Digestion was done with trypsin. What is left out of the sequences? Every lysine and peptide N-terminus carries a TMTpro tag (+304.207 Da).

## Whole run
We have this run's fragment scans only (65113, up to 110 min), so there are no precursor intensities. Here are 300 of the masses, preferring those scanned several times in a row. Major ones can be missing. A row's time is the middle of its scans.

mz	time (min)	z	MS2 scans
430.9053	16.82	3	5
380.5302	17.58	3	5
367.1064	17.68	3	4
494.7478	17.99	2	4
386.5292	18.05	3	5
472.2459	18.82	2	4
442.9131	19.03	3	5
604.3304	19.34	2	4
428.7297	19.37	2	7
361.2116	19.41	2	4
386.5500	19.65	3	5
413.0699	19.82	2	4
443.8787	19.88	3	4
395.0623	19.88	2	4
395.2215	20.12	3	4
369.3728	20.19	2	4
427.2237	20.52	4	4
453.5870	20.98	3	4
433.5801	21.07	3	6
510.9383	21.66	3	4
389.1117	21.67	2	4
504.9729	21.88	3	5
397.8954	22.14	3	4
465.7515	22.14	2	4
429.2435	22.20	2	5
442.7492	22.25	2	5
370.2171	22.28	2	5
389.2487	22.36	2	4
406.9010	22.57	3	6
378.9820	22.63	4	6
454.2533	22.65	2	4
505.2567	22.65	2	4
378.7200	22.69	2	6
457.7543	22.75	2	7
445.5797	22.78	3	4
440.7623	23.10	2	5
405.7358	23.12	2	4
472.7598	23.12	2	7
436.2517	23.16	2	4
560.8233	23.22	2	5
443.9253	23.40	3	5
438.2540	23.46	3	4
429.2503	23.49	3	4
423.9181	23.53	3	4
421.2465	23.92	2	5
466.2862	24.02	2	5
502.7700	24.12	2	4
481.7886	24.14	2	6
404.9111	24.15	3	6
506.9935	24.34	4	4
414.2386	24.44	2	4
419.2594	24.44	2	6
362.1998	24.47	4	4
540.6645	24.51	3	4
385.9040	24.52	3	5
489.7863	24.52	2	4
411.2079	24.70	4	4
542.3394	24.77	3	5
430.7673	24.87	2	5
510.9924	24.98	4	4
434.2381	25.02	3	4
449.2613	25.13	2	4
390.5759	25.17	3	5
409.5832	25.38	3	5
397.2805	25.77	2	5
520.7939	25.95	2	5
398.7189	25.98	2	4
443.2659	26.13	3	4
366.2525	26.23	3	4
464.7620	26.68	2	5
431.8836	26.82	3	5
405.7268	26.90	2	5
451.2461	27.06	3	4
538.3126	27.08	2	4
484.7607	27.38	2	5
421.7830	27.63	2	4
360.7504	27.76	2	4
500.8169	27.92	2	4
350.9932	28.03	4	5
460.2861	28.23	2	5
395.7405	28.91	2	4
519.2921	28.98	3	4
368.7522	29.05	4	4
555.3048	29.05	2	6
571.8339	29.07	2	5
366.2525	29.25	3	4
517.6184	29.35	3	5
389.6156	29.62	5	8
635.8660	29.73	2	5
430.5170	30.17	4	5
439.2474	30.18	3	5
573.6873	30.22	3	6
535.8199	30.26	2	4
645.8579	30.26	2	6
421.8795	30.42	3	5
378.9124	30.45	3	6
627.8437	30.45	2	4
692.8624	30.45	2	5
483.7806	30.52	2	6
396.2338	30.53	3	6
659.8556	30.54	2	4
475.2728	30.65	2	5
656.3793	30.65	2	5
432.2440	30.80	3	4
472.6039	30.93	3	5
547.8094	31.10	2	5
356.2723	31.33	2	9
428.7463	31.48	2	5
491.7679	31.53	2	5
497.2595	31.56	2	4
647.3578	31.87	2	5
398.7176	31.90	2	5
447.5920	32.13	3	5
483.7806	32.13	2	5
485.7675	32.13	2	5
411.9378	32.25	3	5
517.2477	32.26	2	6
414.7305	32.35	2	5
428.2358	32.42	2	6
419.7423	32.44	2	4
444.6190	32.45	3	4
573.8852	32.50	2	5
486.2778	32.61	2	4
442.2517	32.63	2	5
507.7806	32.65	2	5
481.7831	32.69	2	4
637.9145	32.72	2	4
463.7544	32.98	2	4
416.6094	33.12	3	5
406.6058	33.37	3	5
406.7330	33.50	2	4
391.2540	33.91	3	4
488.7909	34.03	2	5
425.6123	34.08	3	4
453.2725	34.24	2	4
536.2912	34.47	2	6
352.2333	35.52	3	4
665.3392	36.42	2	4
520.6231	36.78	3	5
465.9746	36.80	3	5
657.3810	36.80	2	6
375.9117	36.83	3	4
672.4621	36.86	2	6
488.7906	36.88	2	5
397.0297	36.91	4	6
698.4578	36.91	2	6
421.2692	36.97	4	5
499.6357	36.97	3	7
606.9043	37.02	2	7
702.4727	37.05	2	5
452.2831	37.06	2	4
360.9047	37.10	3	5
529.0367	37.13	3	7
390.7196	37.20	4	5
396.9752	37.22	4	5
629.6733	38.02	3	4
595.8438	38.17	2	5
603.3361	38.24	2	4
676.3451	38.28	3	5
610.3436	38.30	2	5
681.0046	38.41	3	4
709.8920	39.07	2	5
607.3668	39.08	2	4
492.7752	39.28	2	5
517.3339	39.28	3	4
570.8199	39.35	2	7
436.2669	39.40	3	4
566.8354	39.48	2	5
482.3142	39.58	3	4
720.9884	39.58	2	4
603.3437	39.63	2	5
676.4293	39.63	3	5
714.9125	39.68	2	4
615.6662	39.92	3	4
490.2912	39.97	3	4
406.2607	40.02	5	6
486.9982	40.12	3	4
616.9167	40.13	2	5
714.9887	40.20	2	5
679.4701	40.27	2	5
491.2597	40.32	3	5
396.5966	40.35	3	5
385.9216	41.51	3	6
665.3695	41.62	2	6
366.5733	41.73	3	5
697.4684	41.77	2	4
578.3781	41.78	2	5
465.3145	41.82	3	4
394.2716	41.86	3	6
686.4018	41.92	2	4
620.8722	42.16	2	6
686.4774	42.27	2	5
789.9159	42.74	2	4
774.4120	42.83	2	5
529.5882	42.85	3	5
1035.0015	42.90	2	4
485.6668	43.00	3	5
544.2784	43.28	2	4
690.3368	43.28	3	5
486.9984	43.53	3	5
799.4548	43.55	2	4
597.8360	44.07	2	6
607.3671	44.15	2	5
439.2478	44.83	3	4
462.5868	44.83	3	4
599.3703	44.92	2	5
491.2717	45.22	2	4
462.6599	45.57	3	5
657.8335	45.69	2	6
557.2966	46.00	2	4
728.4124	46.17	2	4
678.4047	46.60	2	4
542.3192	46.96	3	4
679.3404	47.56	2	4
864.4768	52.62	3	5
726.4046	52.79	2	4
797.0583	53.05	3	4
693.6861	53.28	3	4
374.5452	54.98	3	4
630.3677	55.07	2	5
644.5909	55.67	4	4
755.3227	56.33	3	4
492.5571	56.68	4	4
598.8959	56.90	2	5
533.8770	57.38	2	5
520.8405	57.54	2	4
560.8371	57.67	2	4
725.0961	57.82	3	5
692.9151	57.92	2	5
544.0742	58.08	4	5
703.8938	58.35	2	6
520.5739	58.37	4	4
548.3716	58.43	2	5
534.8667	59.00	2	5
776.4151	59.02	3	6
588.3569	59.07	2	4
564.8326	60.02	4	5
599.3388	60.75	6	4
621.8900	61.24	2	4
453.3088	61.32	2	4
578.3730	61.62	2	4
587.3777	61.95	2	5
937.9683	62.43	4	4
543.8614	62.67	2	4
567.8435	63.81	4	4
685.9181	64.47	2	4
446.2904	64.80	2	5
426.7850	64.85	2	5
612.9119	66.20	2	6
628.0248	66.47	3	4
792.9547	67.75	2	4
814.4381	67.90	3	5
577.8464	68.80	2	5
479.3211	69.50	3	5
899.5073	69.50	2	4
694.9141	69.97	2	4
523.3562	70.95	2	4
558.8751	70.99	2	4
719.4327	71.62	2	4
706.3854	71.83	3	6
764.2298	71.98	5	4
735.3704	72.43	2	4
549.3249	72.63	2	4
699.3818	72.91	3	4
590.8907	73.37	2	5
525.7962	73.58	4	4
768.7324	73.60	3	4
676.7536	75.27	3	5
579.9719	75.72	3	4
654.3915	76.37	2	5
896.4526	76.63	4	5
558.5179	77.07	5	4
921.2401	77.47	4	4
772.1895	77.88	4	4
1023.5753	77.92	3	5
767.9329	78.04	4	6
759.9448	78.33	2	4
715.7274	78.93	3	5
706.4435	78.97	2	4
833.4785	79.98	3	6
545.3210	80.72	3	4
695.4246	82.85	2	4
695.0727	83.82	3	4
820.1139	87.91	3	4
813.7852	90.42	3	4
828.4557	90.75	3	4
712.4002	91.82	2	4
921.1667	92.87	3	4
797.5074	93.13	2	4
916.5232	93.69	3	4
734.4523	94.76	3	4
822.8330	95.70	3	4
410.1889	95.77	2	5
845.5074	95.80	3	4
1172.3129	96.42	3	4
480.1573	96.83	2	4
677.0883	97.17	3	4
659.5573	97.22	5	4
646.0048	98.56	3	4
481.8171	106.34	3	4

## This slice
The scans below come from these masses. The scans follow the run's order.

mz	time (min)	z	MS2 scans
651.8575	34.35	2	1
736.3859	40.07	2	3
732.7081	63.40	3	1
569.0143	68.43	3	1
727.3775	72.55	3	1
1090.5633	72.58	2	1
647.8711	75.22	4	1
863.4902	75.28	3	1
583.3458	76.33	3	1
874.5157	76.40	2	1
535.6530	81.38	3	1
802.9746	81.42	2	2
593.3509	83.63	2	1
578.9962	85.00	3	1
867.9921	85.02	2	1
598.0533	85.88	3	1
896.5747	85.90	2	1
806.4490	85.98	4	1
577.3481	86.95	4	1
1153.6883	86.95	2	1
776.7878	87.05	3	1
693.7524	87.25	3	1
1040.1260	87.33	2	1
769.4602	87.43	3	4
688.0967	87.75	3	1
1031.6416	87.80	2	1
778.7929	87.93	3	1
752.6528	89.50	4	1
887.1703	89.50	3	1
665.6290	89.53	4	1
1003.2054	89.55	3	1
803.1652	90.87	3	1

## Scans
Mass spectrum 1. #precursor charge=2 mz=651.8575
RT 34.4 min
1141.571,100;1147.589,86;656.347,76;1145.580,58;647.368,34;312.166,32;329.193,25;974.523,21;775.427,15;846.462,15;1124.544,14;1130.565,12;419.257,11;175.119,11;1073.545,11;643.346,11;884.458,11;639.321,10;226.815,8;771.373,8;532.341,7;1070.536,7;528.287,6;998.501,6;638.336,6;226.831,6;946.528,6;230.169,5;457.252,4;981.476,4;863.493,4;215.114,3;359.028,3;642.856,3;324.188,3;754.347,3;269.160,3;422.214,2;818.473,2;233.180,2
Peptide call: NLDQAQPGR
Estimated probability: 99%
Peak assignments:
y1	175.119
y2-NH3	215.114
y3-NH3	312.166
y3	329.193
b1	419.257
y4	457.252
y5	528.287
b2	532.341
y6-NH3	639.321
prec-H2O²⁺	642.856
prec-NH3²⁺	643.346
b3	647.368
y6	656.347
y7-NH3	754.347
y7	771.373
b4	775.427
a5	818.473
b5	846.462
y8	884.458
a6	946.528
b6	974.523

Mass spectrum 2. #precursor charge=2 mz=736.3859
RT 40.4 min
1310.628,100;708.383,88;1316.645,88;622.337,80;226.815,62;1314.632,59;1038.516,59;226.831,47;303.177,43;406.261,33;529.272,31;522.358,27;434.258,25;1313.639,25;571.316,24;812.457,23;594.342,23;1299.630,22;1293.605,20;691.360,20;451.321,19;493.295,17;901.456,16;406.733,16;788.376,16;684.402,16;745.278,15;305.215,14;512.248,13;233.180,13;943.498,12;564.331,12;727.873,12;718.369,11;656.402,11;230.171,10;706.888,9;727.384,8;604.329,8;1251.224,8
Peptide call: EHLQMPEQR
Estimated probability: 99%
Peak assignments:
y2	303.177
tag ion	305.215
a1	406.261
b4²⁺	406.733
b1	434.258
y4-NH3	512.248
y4	529.272
b2	571.316
a3	656.402
b3	684.402
prec-H2O²⁺	727.384
prec-NH3²⁺	727.873
y6	788.376
b4	812.457
y7	901.456
b5	943.498
y8	1038.516

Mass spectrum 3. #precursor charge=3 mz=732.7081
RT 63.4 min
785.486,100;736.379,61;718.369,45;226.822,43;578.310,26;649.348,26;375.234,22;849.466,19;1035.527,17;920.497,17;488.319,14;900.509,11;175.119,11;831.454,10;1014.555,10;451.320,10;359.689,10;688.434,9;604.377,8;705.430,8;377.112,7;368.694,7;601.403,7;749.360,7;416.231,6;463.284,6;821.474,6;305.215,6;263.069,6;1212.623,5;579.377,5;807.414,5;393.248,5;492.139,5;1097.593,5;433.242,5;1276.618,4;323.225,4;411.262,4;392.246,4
Peptide call: SADASLADM(ox)NDPSLITVR
Estimated probability: 99%
Peak assignments:
y1	175.119
internal DM(ox)	263.069
tag ion	305.215
y3	375.234
internal DM(ox)N	377.112
b1	392.246
y7²⁺	393.248
internal PSLI	411.262
b2	463.284
y4	488.319
internal DM(ox)ND	492.139
b3	578.310
y5	601.403
b4	649.348
y6	688.434
b5-H2O	718.369
b5	736.379
y7	785.486
b6-H2O	831.454
b6	849.466
y8	900.509
b7	920.497
y9	1014.555
b8	1035.527
y10-CH4SO	1097.593
y11-CH4SO	1212.623
y11	1276.618

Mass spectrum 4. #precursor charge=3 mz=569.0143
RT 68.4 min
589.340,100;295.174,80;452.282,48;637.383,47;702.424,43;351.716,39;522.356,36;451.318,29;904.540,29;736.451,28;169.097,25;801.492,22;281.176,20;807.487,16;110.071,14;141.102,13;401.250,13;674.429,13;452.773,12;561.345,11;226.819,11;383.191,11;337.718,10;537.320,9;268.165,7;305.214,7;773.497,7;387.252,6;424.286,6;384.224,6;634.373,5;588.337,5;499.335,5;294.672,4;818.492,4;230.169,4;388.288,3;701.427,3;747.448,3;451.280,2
Peptide call: FHLVPAVDAK
Estimated probability: 99%
Peak assignments:
imm. H	110.071
internal PA-CO	141.102
internal PA	169.097
internal VPA	268.165
b2²⁺	295.174
tag ion	305.214
b3²⁺	351.716
internal PAVD	383.191
b4²⁺	401.250
a1	424.286
y1	451.318
b1	452.282
y6²⁺	452.773
y2	522.356
a2	561.345
b2	589.340
y3	637.383
a3	674.429
b3	702.424
y4	736.451
a4	773.497
b4	801.492
y5	807.487
y6	904.540

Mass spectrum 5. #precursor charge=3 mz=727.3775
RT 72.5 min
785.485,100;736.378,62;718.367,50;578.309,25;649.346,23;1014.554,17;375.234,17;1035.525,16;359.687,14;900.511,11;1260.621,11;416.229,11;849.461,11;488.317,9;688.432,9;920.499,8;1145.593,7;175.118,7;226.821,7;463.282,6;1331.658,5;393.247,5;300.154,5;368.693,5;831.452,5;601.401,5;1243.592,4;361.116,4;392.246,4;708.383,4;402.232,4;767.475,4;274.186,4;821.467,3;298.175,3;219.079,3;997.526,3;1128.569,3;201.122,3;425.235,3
Relative to scan 3, this peptide measures about 15.99 Da lighter. Recurring here: scan 3's y3, y4, y5, y6, y7, y7²⁺, y8 and y9. Moved by the same mass: scan 3's y11 to 1260.621.
Peptide call: SADASLADMNDPSLITVR
Estimated probability: 99%
Peak assignments:
y1	175.118
internal SL	201.122
y2	274.186
internal PSL	298.175
internal LAD	300.154
internal DMN	361.116
y3	375.234
b1	392.246
y7²⁺	393.247
b2	463.282
y4	488.317
b3	578.309
y5	601.401
b4	649.346
y6	688.432
a5	708.383
b5-H2O	718.367
b5	736.378
y7-H2O	767.475
y7	785.485
a6	821.467
b6-H2O	831.452
b6	849.461
y8	900.511
b7	920.499
y9-NH3	997.526
y9	1014.554
b8	1035.525
y10-NH3	1128.569
y10	1145.593
y11-NH3	1243.592
y11	1260.621
y12	1331.658

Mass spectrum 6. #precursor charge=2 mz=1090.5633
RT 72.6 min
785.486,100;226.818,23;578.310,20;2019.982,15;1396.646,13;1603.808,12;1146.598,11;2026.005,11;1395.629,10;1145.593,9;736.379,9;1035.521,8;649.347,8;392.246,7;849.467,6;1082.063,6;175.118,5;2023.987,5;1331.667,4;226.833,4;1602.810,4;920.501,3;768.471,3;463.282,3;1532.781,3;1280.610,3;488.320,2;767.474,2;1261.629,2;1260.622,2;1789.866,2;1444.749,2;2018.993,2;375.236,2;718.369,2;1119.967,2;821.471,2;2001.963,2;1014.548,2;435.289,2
Same neutral mass as scan 5, in a different charge state and at about the same time. The peaks in common include scan 5's y1, y3, y4, y7, y9, y10, y11 and y12.
Peptide call: SADASLADMNDPSLITVR
Estimated probability: 99%
Peak assignments:
y1	175.118
y3	375.236
b1	392.246
a2	435.289
b2	463.282
y4	488.320
b3	578.310
b4	649.347
b5-H2O	718.369
b5	736.379
y7-H2O	767.474
y7	785.486
a6	821.471
b6	849.467
b7	920.501
y9	1014.548
b8	1035.521
y10	1145.593
y10+i	1146.598
y11	1260.622
y11+i	1261.629
b10	1280.610
y12	1331.667
b11	1395.629
y13	1444.749
y15	1602.810

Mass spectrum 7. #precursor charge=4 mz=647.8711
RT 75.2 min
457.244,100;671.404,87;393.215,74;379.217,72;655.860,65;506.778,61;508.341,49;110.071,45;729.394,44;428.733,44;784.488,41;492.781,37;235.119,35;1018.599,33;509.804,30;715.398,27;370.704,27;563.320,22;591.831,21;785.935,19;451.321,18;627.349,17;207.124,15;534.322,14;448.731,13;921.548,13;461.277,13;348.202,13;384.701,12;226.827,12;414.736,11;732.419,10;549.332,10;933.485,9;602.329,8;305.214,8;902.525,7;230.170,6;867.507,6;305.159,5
Peptide call: TQNHAGVIGAGFLPHLYGK
Estimated probability: 99%
Peak assignments:
imm. H	110.071
internal PH-CO	207.124
internal PH	235.119
tag ion	305.214
internal LPH	348.202
b4-NH3²⁺	384.701
b4²⁺	393.215
b5²⁺	428.733
b6-NH3²⁺	448.731
y1	451.321
b6²⁺	457.244
y5²⁺	461.277
b7²⁺	506.778
y2	508.341
y6²⁺	509.804
b2	534.322
b8²⁺	563.320
b9²⁺	591.831
b15³⁺	602.329
b10²⁺	627.349
b11²⁺	655.860
y3	671.404
b12²⁺	729.394
y11²⁺	732.419
y4	784.488
b13²⁺	785.935
y15²⁺	902.525
y5	921.548
y6	1018.599

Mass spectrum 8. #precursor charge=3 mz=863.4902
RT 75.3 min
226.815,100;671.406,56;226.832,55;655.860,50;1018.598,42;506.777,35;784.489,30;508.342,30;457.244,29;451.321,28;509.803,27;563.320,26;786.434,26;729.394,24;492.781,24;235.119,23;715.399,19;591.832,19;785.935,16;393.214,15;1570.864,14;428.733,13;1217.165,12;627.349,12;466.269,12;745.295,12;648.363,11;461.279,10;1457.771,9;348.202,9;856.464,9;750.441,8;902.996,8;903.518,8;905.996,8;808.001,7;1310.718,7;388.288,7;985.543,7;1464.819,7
The same neutral mass as scan 7, at another charge and at about the same time. The peaks in common include that scan's b13²⁺, y1, y2, y3, y4, y5²⁺, y6 and y6²⁺.
Peptide call: TQNHAGVIGAGFLPHLYGK
Estimated probability: 99%
Peak assignments:
internal PH	235.119
internal LPH	348.202
b4²⁺	393.214
b5²⁺	428.733
y1	451.321
b6²⁺	457.244
y5²⁺	461.279
b7²⁺	506.777
y2	508.342
y6²⁺	509.803
b8²⁺	563.320
b9²⁺	591.832
b10²⁺	627.349
b3	648.363
b11²⁺	655.860
y3	671.406
b12²⁺	729.394
y4	784.489
b13²⁺	785.935
b13²⁺+i	786.434
b5	856.464
b15²⁺	902.996
y6	1018.598
b11	1310.718
b12	1457.771
b13	1570.864

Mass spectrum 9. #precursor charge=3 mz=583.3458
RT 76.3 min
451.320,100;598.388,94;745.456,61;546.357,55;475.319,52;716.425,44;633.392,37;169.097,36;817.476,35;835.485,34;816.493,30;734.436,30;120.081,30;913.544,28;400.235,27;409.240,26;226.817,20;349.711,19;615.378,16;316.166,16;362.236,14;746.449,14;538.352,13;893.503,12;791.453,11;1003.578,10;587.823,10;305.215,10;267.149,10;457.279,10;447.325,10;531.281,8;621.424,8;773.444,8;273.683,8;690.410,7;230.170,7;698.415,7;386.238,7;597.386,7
Peptide call: GIASTTPAFFK
Estimated probability: 99%
Peak assignments:
imm. F	120.081
internal PA	169.097
tag ion	305.215
internal PAF	316.166
b1	362.236
y4-NH3²⁺	400.235
a2	447.325
y1	451.320
y5²⁺	457.279
b2	475.319
b3	546.357
y2	598.388
b4-H2O	615.378
b4	633.392
b5-H2O	716.425
b5	734.436
y3	745.456
y4	816.493
b6-H2O	817.476
b6	835.485
y5	913.544
b8	1003.578

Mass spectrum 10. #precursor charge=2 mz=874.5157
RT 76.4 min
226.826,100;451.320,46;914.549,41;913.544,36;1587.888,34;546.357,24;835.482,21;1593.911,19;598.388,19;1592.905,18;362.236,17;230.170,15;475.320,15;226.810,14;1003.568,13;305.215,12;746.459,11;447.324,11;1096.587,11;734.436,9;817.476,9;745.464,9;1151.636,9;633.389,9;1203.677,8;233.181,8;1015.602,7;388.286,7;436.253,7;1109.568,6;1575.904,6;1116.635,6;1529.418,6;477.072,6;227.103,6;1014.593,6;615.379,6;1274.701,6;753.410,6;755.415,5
Same neutral mass as scan 9, at another charge and at about the same time. Recurring here: scan 9's b3, b4, b5, b6, b8, y1, y2 and y5.
Peptide call: GIASTTPAFFK
Estimated probability: 99%
Peak assignments:
tag ion	305.215
b1	362.236
a2	447.324
y1	451.320
b2	475.320
b3	546.357
y2	598.388
b4-H2O	615.379
b4	633.389
b5	734.436
b6-H2O	817.476
b6	835.482
y5	913.544
y5+i	914.549
b8	1003.568
y6	1014.593

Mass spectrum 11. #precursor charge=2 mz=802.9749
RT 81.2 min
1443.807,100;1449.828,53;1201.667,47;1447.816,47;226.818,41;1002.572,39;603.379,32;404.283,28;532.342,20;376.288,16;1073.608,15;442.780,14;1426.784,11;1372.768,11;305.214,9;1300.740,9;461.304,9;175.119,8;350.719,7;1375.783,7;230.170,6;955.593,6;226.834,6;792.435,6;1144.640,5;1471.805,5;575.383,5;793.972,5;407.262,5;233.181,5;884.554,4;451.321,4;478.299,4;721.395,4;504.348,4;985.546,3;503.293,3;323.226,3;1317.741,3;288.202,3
Peptide call: VGAAPLAAFSQIR
Estimated probability: 99%
Peak assignments:
y1	175.119
y2	288.202
tag ion	305.214
a1	376.288
b1	404.283
b2	461.304
y4	503.293
a3	504.348
b3	532.342
a4	575.383
b4	603.379
y6	721.395
y7	792.435
prec-H2O²⁺	793.972
b7	884.554
b8	955.593
y9-NH3	985.546
y9	1002.572
y10	1073.608
y11	1144.640
y12	1201.667
b11	1317.741

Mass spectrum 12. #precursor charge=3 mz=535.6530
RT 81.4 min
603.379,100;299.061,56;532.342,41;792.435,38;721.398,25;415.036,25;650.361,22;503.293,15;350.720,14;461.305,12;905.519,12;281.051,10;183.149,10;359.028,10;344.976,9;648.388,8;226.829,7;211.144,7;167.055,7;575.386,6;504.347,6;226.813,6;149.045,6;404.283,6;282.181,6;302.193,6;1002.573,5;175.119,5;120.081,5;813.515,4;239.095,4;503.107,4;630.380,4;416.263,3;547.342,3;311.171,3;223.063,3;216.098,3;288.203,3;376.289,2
The same neutral mass as scan 11, at another charge and at about the same time. Recurring here: that scan's b3, b4, y1, y2, y4, y6, y7 and y9.
Peptide call: VGAAPLAAFSQIR
Estimated probability: 99%
Peak assignments:
imm. F	120.081
y1	175.119
internal PL-CO	183.149
internal PL	211.144
internal SQ	216.098
internal APL	282.181
y2	288.203
a1	376.289
b1	404.283
y3	416.263
b2	461.305
y4	503.293
a3	504.347
b3	532.342
a4	575.386
b4	603.379
y5	650.361
y6	721.398
y7	792.435
b6	813.515
y8	905.519
y9	1002.573

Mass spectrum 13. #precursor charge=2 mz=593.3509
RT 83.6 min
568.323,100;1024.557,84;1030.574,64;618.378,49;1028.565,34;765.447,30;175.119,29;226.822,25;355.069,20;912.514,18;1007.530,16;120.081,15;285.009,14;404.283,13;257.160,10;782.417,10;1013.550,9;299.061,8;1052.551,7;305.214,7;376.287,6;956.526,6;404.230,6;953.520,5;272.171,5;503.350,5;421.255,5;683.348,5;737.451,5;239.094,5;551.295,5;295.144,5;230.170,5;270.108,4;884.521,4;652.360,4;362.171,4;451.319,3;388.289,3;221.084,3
Peptide call: VVDFFVR
Estimated probability: 99%
Peak assignments:
imm. F	120.081
y1	175.119
y2-NH3	257.160
internal FF	295.144
tag ion	305.214
internal VDF	362.171
a1	376.287
y3-NH3	404.230
b1	404.283
y3	421.255
b2	503.350
y4-NH3	551.295
y4	568.323
b3	618.378
y5	683.348
a4	737.451
b4	765.447
y6	782.417
a5	884.521
b5	912.514

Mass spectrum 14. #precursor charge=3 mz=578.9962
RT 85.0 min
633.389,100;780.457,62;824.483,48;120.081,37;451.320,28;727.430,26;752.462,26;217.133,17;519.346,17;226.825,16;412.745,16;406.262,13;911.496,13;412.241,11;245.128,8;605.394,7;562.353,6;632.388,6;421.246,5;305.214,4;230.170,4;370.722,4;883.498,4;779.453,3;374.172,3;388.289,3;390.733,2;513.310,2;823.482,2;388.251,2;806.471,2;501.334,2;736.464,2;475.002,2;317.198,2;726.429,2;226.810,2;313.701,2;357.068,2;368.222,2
Peptide call: TLNFMPFEK
Estimated probability: 99%
Peak assignments:
imm. F	120.081
internal PF-CO	217.133
internal PF	245.128
tag ion	305.214
internal PFE	374.172
b1	406.262
y4²⁺	412.745
y1	451.320
b2-H2O	501.334
b2	519.346
y2-H2O	562.353
a3	605.394
b3	633.389
y3	727.430
a4	752.462
b4	780.457
y4-H2O	806.471
y4	824.483
a5	883.498
b5	911.496

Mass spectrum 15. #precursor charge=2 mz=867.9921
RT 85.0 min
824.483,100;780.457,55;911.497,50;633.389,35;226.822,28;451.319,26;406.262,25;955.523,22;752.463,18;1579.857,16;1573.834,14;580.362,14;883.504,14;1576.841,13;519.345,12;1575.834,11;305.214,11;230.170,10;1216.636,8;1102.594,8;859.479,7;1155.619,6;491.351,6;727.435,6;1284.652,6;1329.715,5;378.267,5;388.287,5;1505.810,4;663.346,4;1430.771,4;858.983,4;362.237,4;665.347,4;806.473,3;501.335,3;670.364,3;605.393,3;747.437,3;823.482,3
The same neutral mass as scan 14, in a different charge state and at about the same time. The peaks in common include that scan's b1, b2, b3, b4, b5, y1, y3 and y4.
Peptide call: TLNFMPFEK
Estimated probability: 99%
Peak assignments:
tag ion	305.214
a1	378.267
b1	406.262
y1	451.319
a2	491.351
b2-H2O	501.335
b2	519.345
y2	580.362
a3	605.393
b3	633.389
y3	727.435
a4	752.463
b4	780.457
y4-H2O	806.473
y4	824.483
prec-H2O²⁺	858.983
prec-NH3²⁺	859.479
a5	883.504
b5	911.497
y5	955.523
y6	1102.594
b7	1155.619
y7	1216.636
b8	1284.652
y8	1329.715

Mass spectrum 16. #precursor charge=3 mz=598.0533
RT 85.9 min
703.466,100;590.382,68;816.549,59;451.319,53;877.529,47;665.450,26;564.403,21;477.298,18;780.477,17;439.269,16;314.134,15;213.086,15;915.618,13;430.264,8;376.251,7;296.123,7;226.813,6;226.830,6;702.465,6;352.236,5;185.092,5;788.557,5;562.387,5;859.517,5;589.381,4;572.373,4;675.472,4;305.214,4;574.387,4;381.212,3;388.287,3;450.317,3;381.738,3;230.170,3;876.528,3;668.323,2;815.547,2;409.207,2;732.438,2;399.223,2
Peptide call: ATILLVPDTLK
Estimated probability: 99%
Peak assignments:
internal PD-CO	185.092
internal PD	213.086
internal PDT-H2O	296.123
tag ion	305.214
internal PDT	314.134
b1	376.251
y4-H2O²⁺	381.738
y5-H2O²⁺	430.264
y5²⁺	439.269
y1	451.319
b2	477.298
a3	562.387
y2	564.403
b3-H2O	572.373
b3	590.382
y3	665.450
a4	675.472
b4	703.466
y4	780.477
a5	788.557
b5	816.549
y5-H2O	859.517
y5	877.529
b6	915.618

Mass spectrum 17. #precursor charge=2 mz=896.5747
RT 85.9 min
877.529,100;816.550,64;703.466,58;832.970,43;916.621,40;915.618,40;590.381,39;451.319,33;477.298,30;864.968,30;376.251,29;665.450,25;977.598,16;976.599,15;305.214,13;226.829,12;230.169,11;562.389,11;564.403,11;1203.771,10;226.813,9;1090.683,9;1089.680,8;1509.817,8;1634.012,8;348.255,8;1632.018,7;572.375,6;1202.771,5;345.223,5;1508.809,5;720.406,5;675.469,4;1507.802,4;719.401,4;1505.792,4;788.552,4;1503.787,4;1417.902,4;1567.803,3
The same neutral mass as scan 16, in a different charge state and at about the same time. Shared peaks include scan 16's b3, b4, b5, b6, y1, y2, y3 and y5.
Peptide call: ATILLVPDTLK
Estimated probability: 99%
Peak assignments:
tag ion	305.214
a1	348.255
b1	376.251
y1	451.319
b2	477.298
a3	562.389
y2	564.403
b3-H2O	572.375
b3	590.381
y3	665.450
a4	675.469
b4	703.466
a5	788.552
b5	816.550
y5	877.529
b6	915.618
b6+i	916.621
y6	976.599
y6+i	977.598
y7	1089.680
y7+i	1090.683
y8	1202.771

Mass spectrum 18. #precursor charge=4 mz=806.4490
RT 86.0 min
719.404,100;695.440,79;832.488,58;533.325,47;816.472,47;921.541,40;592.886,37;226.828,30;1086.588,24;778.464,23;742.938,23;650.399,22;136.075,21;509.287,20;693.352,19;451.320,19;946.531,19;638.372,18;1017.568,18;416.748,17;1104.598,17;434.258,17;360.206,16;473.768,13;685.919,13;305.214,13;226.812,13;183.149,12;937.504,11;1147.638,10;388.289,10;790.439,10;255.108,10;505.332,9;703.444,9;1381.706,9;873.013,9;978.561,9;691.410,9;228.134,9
Peptide call: EVWINASYNPIFNADGKPFK
Estimated probability: 99%
Peak assignments:
imm. Y	136.075
internal IN	228.134
tag ion	305.214
b1	434.258
y1	451.320
a2	505.332
b2	533.325
y5²⁺	592.886
y6²⁺	650.399
y7²⁺	685.919
a3	691.410
y3	695.440
b3	719.404
y8²⁺	742.938
y9²⁺	816.472
b4	832.488
y10²⁺	873.013
y11²⁺	921.541
b5	946.531
y12²⁺	978.561
b6	1017.568
b7-H2O	1086.588
b7	1104.598
b9	1381.706

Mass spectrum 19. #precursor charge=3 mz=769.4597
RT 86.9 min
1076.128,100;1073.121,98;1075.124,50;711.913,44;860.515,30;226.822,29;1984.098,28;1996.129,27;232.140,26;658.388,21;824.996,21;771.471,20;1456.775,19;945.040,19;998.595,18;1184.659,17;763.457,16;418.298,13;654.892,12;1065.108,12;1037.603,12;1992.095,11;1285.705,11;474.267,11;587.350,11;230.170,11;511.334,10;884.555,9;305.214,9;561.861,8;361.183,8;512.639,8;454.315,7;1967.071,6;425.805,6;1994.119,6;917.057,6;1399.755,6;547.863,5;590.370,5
Peptide call: LKGNTGENLLALLEGR
Estimated probability: 99%
Peak assignments:
y2	232.140
tag ion	305.214
y3	361.183
b1	418.298
b2²⁺	425.805
b3²⁺	454.315
y4	474.267
b4²⁺	511.334
b5²⁺	561.861
y5	587.350
b6²⁺	590.370
b7²⁺	654.892
y6	658.388
b8²⁺	711.913
prec-H2O³⁺	763.457
y7	771.471
b10²⁺	824.996
b11²⁺	860.515
y8	884.555
b12²⁺	917.057
y15²⁺	945.040
y9	998.595
y11	1184.659
y12	1285.705
y13	1399.755
y14	1456.775

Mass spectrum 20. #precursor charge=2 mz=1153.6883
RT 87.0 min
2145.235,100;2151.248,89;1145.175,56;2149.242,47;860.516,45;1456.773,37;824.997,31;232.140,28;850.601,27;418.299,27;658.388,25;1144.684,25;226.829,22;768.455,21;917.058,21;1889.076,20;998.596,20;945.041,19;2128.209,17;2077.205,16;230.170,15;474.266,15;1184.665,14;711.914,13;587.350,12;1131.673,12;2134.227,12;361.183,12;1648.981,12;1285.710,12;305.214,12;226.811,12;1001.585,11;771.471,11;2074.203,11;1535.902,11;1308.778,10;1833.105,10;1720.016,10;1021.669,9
The same neutral mass as scan 19, at another charge and at about the same time. Recurring here: that scan's y5, y6, y7, y9, y11, y12, y14 and y15²⁺.
Peptide call: LKGNTGENLLALLEGR
Estimated probability: 99%
Peak assignments:
y2	232.140
tag ion	305.214
y3	361.183
b1	418.299
y4	474.266
y5	587.350
y6	658.388
b8²⁺	711.914
b9²⁺	768.455
y7	771.471
b10²⁺	824.997
b2	850.601
b11²⁺	860.516
b12²⁺	917.058
y15²⁺	945.041
y9	998.596
b4	1021.669
prec-H2O²⁺	1144.684
prec-NH3²⁺	1145.175
y11	1184.665
y12	1285.710
b7	1308.778
y14	1456.773
b9	1535.902
b10	1648.981
b11	1720.016
b12	1833.105
y15	1889.076

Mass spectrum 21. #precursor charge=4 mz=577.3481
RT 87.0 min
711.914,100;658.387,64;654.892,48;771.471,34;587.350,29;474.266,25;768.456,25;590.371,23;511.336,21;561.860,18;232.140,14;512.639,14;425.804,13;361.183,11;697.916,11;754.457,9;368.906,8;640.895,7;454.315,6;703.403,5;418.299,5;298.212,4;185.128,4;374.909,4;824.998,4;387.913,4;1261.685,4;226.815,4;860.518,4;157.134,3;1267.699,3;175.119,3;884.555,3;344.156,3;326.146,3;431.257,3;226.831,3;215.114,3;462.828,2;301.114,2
The same neutral mass as scan 20, at another charge and at about the same time. Shared peaks include scan 20's b10²⁺, b11²⁺, y2, y3, y4, y5, y6 and y7.
Peptide call: LKGNTGENLLALLEGR
Estimated probability: 99%
Peak assignments:
internal LA-CO	157.134
y1	175.119
internal LA	185.128
y2-NH3	215.114
y2	232.140
internal LLA	298.212
internal GEN	301.114
y3-NH3	344.156
y3	361.183
b1	418.299
b2²⁺	425.804
b3²⁺	454.315
y4	474.266
b4²⁺	511.336
b5²⁺	561.860
y5	587.350
b6²⁺	590.371
b7²⁺	654.892
y6	658.387
b8-NH3²⁺	703.403
b8²⁺	711.914
b9²⁺	768.456
y7	771.471
b10²⁺	824.998
b11²⁺	860.518
y8	884.555
y12-H2O	1267.699

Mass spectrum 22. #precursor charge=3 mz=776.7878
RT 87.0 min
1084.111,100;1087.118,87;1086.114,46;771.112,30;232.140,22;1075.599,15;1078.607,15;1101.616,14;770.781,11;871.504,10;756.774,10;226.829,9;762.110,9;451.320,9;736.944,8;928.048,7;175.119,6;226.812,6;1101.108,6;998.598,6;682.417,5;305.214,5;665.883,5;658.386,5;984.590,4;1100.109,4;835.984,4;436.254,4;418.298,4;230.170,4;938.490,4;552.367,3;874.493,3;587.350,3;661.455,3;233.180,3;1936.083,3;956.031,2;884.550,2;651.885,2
Compared with scan 21, the neutral mass is about 21.98 Da heavier. Shared peaks include that scan's b1, y1, y2, y5, y6 and y8. Shifted by that mass, divided by the ion's charge: that scan's b7²⁺ to 665.883, b10²⁺ to 835.984, b11²⁺ to 871.504.
Peptide call: LKGNTGENLLALLEGR + a sodium ion in place of a proton (+21.982 Da) (site open)
Estimated probability: 90%
Peak assignments:
y1	175.119
y2	232.140
tag ion	305.214
b1	418.298
y5	587.350
y6	658.386
b7²⁺	665.883
prec-H2O³⁺	770.781
prec-NH3³⁺	771.112
b10²⁺	835.984
b11²⁺	871.504
y8	884.550
b12²⁺	928.048
y15²⁺	956.031
b13²⁺	984.590
y9	998.598

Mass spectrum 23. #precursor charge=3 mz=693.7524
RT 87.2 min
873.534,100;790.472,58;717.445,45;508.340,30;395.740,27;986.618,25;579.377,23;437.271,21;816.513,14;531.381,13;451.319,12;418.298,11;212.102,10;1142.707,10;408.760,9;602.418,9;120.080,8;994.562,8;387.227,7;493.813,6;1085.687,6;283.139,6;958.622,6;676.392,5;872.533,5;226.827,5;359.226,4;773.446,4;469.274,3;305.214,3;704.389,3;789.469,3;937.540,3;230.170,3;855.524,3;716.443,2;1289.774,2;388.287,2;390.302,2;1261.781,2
Peptide call: LIADVGIVGFPNAGK
Estimated probability: 99%
Peak assignments:
imm. F	120.080
internal PN	212.102
internal PNA	283.139
tag ion	305.214
y5-NH3²⁺	387.227
a1	390.302
y5²⁺	395.740
b1	418.298
y1	451.319
y6²⁺	469.274
y2	508.340
b2	531.381
y3	579.377
b3	602.418
y4-NH3	676.392
b4	717.445
y5-NH3	773.446
y5	790.472
b5	816.513
b6-H2O	855.524
b6	873.534
y6	937.540
a7	958.622
b7	986.618
y7	994.562
b8	1085.687
b9	1142.707
a10	1261.781
b10	1289.774

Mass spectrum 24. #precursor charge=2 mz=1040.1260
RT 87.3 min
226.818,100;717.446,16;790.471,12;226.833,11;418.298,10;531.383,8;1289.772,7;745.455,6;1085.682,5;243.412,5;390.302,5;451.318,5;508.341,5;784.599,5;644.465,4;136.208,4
The same neutral mass as scan 23, at another charge and at about the same time. The peaks in common include scan 23's b1, b2, b4, b8, b10, y1, y2 and y5.
Peptide call: LIADVGIVGFPNAGK
Estimated probability: 99%
Peak assignments:
a1	390.302
b1	418.298
y1	451.318
y2	508.341
b2	531.383
b4	717.446
y5	790.471
b8	1085.682
b10	1289.772

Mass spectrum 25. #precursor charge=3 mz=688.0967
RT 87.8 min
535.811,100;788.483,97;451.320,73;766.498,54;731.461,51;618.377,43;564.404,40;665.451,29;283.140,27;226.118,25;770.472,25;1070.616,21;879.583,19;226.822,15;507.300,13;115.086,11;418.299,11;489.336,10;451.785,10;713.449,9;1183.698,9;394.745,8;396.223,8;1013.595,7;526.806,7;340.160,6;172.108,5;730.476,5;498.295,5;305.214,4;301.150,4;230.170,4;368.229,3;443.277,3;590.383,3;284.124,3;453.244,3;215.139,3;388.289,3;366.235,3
Peptide call: LAELGPQGLITTLK
Estimated probability: 99%
Peak assignments:
internal IT	215.139
internal PQ	226.118
internal GPQ	283.140
tag ion	305.214
internal GPQG	340.160
internal LGPQ	396.223
b1	418.299
y1	451.320
b2	489.336
y2	564.404
a3	590.383
b3	618.377
y3	665.451
b4-H2O	713.449
b4	731.461
y4	766.498
b5-H2O	770.472
b5	788.483
y5	879.583
b7	1013.595
b8	1070.616
b9	1183.698

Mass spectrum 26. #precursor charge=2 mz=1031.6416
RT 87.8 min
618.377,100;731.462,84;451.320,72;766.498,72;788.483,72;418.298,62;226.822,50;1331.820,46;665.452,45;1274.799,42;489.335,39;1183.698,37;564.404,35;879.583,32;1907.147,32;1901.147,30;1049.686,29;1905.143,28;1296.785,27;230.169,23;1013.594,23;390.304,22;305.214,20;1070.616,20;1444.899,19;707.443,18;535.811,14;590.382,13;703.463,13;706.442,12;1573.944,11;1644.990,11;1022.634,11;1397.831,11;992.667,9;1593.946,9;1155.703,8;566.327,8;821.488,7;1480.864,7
Same neutral mass as scan 25, in a different charge state and at about the same time. Shared peaks include scan 25's b7, b8, b9, y1, y2, y3, y4 and y5.
Peptide call: LAELGPQGLITTLK
Estimated probability: 99%
Peak assignments:
tag ion	305.214
a1	390.304
b1	418.298
y1	451.320
b2	489.335
y2	564.404
a3	590.382
b3	618.377
y3	665.452
a4	703.463
b4	731.462
y4	766.498
b5	788.483
y5	879.583
y6	992.667
b7	1013.594
prec-H2O²⁺	1022.634
y7	1049.686
b8	1070.616
a9	1155.703
b9	1183.698
y9	1274.799
b10	1296.785
y10	1331.820
b11	1397.831
y11	1444.899
b12-H2O	1480.864
y12	1573.944
b13-H2O	1593.946
y13	1644.990

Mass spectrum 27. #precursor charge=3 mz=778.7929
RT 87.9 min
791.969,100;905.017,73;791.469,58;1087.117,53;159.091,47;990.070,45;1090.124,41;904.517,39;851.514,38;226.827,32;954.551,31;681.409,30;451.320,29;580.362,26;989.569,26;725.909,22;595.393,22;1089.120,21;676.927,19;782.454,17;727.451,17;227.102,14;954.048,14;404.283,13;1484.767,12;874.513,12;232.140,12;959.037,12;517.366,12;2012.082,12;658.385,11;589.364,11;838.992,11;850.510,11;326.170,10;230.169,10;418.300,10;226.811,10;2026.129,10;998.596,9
Peptide call: LKGNT(fo)GENLLALLEGR
Estimated probability: 35%
Peak assignments:
y2	232.140
b1	418.300
y6	658.385
b8²⁺	725.909
b9²⁺	782.454
b10²⁺	838.992
b11²⁺	874.513
y15²⁺	959.037
y9	998.596
y14	1484.767

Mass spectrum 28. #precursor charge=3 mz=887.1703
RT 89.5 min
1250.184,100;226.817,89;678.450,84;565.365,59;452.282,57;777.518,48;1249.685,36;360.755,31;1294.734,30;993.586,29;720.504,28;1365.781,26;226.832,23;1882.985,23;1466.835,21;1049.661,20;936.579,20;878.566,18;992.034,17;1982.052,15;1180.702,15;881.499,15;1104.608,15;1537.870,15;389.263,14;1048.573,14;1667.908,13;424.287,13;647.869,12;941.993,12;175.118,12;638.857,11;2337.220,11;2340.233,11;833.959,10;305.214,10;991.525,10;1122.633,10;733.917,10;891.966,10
Peptide call: FLIVTDEATANMLTDKLR
Estimated probability: 99%
Peak assignments:
y1	175.118
tag ion	305.214
y3²⁺	360.755
a1	424.287
b1	452.282
b2	565.365
b3	678.450
y3	720.504
y10²⁺	733.917
b4	777.518
y12²⁺	833.959
b5	878.566
prec-NH3³⁺	881.499
y5	936.579
y14²⁺	941.993
y15²⁺	991.525
y15²⁺+i	992.034
b6	993.586
y6	1049.661
y17²⁺	1104.608
b7	1122.633
y7	1180.702
y10	1466.835
y11	1537.870
y14	1882.985
y15	1982.052

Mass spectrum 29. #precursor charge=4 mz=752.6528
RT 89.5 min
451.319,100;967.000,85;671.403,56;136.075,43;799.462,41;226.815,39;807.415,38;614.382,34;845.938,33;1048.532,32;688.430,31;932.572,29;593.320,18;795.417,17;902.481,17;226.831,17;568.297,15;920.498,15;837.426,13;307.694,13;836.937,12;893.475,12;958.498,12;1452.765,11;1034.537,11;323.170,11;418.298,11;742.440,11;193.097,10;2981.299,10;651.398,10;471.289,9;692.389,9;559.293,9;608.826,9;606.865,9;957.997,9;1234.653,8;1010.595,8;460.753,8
Peptide call: SSNVDLNTVFAHTIEYIGAGYK
Estimated probability: 99%
Peak assignments:
imm. Y	136.075
y2²⁺	307.694
y1	451.319
b3	593.320
y2	614.382
y3	671.403
b4	692.389
y4	742.440
b12²⁺	795.417
y5	799.462
b5	807.415
b13-H2O²⁺	836.937
b13-NH3²⁺	837.426
b13²⁺	845.938
b14-H2O²⁺	893.475
b14²⁺	902.481
b6	920.498
b15-H2O²⁺	957.997
b15-H2O²⁺+i	958.498
b15²⁺	967.000
b7	1034.537
b16²⁺	1048.532
b9	1234.653
b11	1452.765

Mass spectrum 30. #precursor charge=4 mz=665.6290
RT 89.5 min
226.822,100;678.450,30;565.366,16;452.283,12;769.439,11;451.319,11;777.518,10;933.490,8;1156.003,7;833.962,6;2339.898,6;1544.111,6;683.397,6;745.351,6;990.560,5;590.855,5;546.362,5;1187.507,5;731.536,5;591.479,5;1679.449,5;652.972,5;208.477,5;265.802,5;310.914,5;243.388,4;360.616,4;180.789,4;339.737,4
The same neutral mass as scan 28, at another charge and at about the same time. Shared peaks include scan 28's b1, b2, b3, b4 and y12²⁺.
Peptide call: FLIVTDEATANMLTDKLR
Estimated probability: 90%
Peak assignments:
b1	452.283
b2	565.366
y7²⁺	590.855
b3	678.450
y9²⁺	683.397
y11²⁺	769.439
b4	777.518
y12²⁺	833.962
y14-NH3²⁺	933.490

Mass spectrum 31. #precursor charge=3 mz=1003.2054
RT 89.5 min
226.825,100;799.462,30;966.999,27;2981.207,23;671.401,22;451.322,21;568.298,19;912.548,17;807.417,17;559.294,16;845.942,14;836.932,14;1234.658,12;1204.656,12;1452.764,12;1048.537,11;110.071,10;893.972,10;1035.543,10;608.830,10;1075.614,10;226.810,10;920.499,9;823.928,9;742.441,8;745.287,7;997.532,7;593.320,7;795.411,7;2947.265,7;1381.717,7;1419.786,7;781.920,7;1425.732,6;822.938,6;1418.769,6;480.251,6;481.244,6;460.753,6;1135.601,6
The same neutral mass as scan 29, at another charge and at about the same time. Shared peaks include that scan's b12²⁺, b13²⁺, b15²⁺, b16²⁺, y1, y3, y4 and y5.
Peptide call: SSNVDLNTVFAHTIEYIGAGYK
Estimated probability: 99%
Peak assignments:
imm. H	110.071
y1	451.322
internal HTIE	481.244
b3	593.320
y3	671.401
y4	742.441
b12²⁺	795.411
y5	799.462
b5	807.417
b13-H2O²⁺	836.932
b13²⁺	845.942
b14-NH3²⁺	893.972
y6	912.548
b6	920.499
b15²⁺	966.999
prec-NH3³⁺	997.532
y16-H2O²⁺	1035.543
b16²⁺	1048.537
y7	1075.614
b8	1135.601
y8	1204.656
b9	1234.658
b10	1381.717
y10	1418.769
b11	1452.764

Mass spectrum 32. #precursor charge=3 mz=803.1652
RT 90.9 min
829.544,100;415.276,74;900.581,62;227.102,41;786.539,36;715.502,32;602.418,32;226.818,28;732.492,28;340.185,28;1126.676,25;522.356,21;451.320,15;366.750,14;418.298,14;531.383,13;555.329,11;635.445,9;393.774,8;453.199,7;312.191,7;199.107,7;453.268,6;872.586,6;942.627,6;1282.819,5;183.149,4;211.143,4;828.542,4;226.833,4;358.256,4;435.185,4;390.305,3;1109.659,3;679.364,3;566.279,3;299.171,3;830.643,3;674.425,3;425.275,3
Peptide call: ILALANPEPEILPPLAK
Estimated probability: 99%
Peak assignments:
internal LP-CO	183.149
internal PE-CO	199.107
internal LP	211.143
internal PE	227.102
internal LAN	299.171
internal PEI	340.185
y4²⁺	366.750
a1	390.305
y5²⁺	415.276
b1	418.298
y1	451.320
internal PEPE	453.199
internal PEIL	453.268
y2	522.356
b2	531.383
internal PEPEI	566.279
b3	602.418
y3	635.445
internal PEPEIL	679.364
b4	715.502
y4	732.492
b5	786.539
y5	829.544
a6	872.586
b6	900.581
y6	942.627
b8-NH3	1109.659
b8	1126.676

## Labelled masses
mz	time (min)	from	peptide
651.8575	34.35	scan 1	NLDQAQPGR
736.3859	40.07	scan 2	EHLQMPEQR
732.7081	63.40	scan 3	SADASLADM(ox)NDPSLITVR
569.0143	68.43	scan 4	FHLVPAVDAK
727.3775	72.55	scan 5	SADASLADMNDPSLITVR
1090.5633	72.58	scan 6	SADASLADMNDPSLITVR
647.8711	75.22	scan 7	TQNHAGVIGAGFLPHLYGK
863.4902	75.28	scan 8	TQNHAGVIGAGFLPHLYGK
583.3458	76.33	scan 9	GIASTTPAFFK
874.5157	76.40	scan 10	GIASTTPAFFK
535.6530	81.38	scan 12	VGAAPLAAFSQIR
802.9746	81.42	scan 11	VGAAPLAAFSQIR
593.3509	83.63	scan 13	VVDFFVR
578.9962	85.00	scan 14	TLNFMPFEK
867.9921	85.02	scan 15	TLNFMPFEK
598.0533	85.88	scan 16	ATILLVPDTLK
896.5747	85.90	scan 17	ATILLVPDTLK
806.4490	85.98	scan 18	EVWINASYNPIFNADGKPFK
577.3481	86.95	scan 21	LKGNTGENLLALLEGR
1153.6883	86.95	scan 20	LKGNTGENLLALLEGR
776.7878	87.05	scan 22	LKGNTGENLLALLEGR with a sodium ion in place of a proton (+21.982 Da); the site is not settled
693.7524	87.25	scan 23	LIADVGIVGFPNAGK
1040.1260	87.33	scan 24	LIADVGIVGFPNAGK
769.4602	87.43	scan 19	LKGNTGENLLALLEGR
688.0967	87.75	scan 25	LAELGPQGLITTLK
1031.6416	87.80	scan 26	LAELGPQGLITTLK
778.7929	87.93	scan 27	LKGNT(fo)GENLLALLEGR (only a guess)
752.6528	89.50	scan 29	SSNVDLNTVFAHTIEYIGAGYK
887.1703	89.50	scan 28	FLIVTDEATANMLTDKLR
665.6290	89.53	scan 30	FLIVTDEATANMLTDKLR
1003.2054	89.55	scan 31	SSNVDLNTVFAHTIEYIGAGYK
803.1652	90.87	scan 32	ILALANPEPEILPPLAK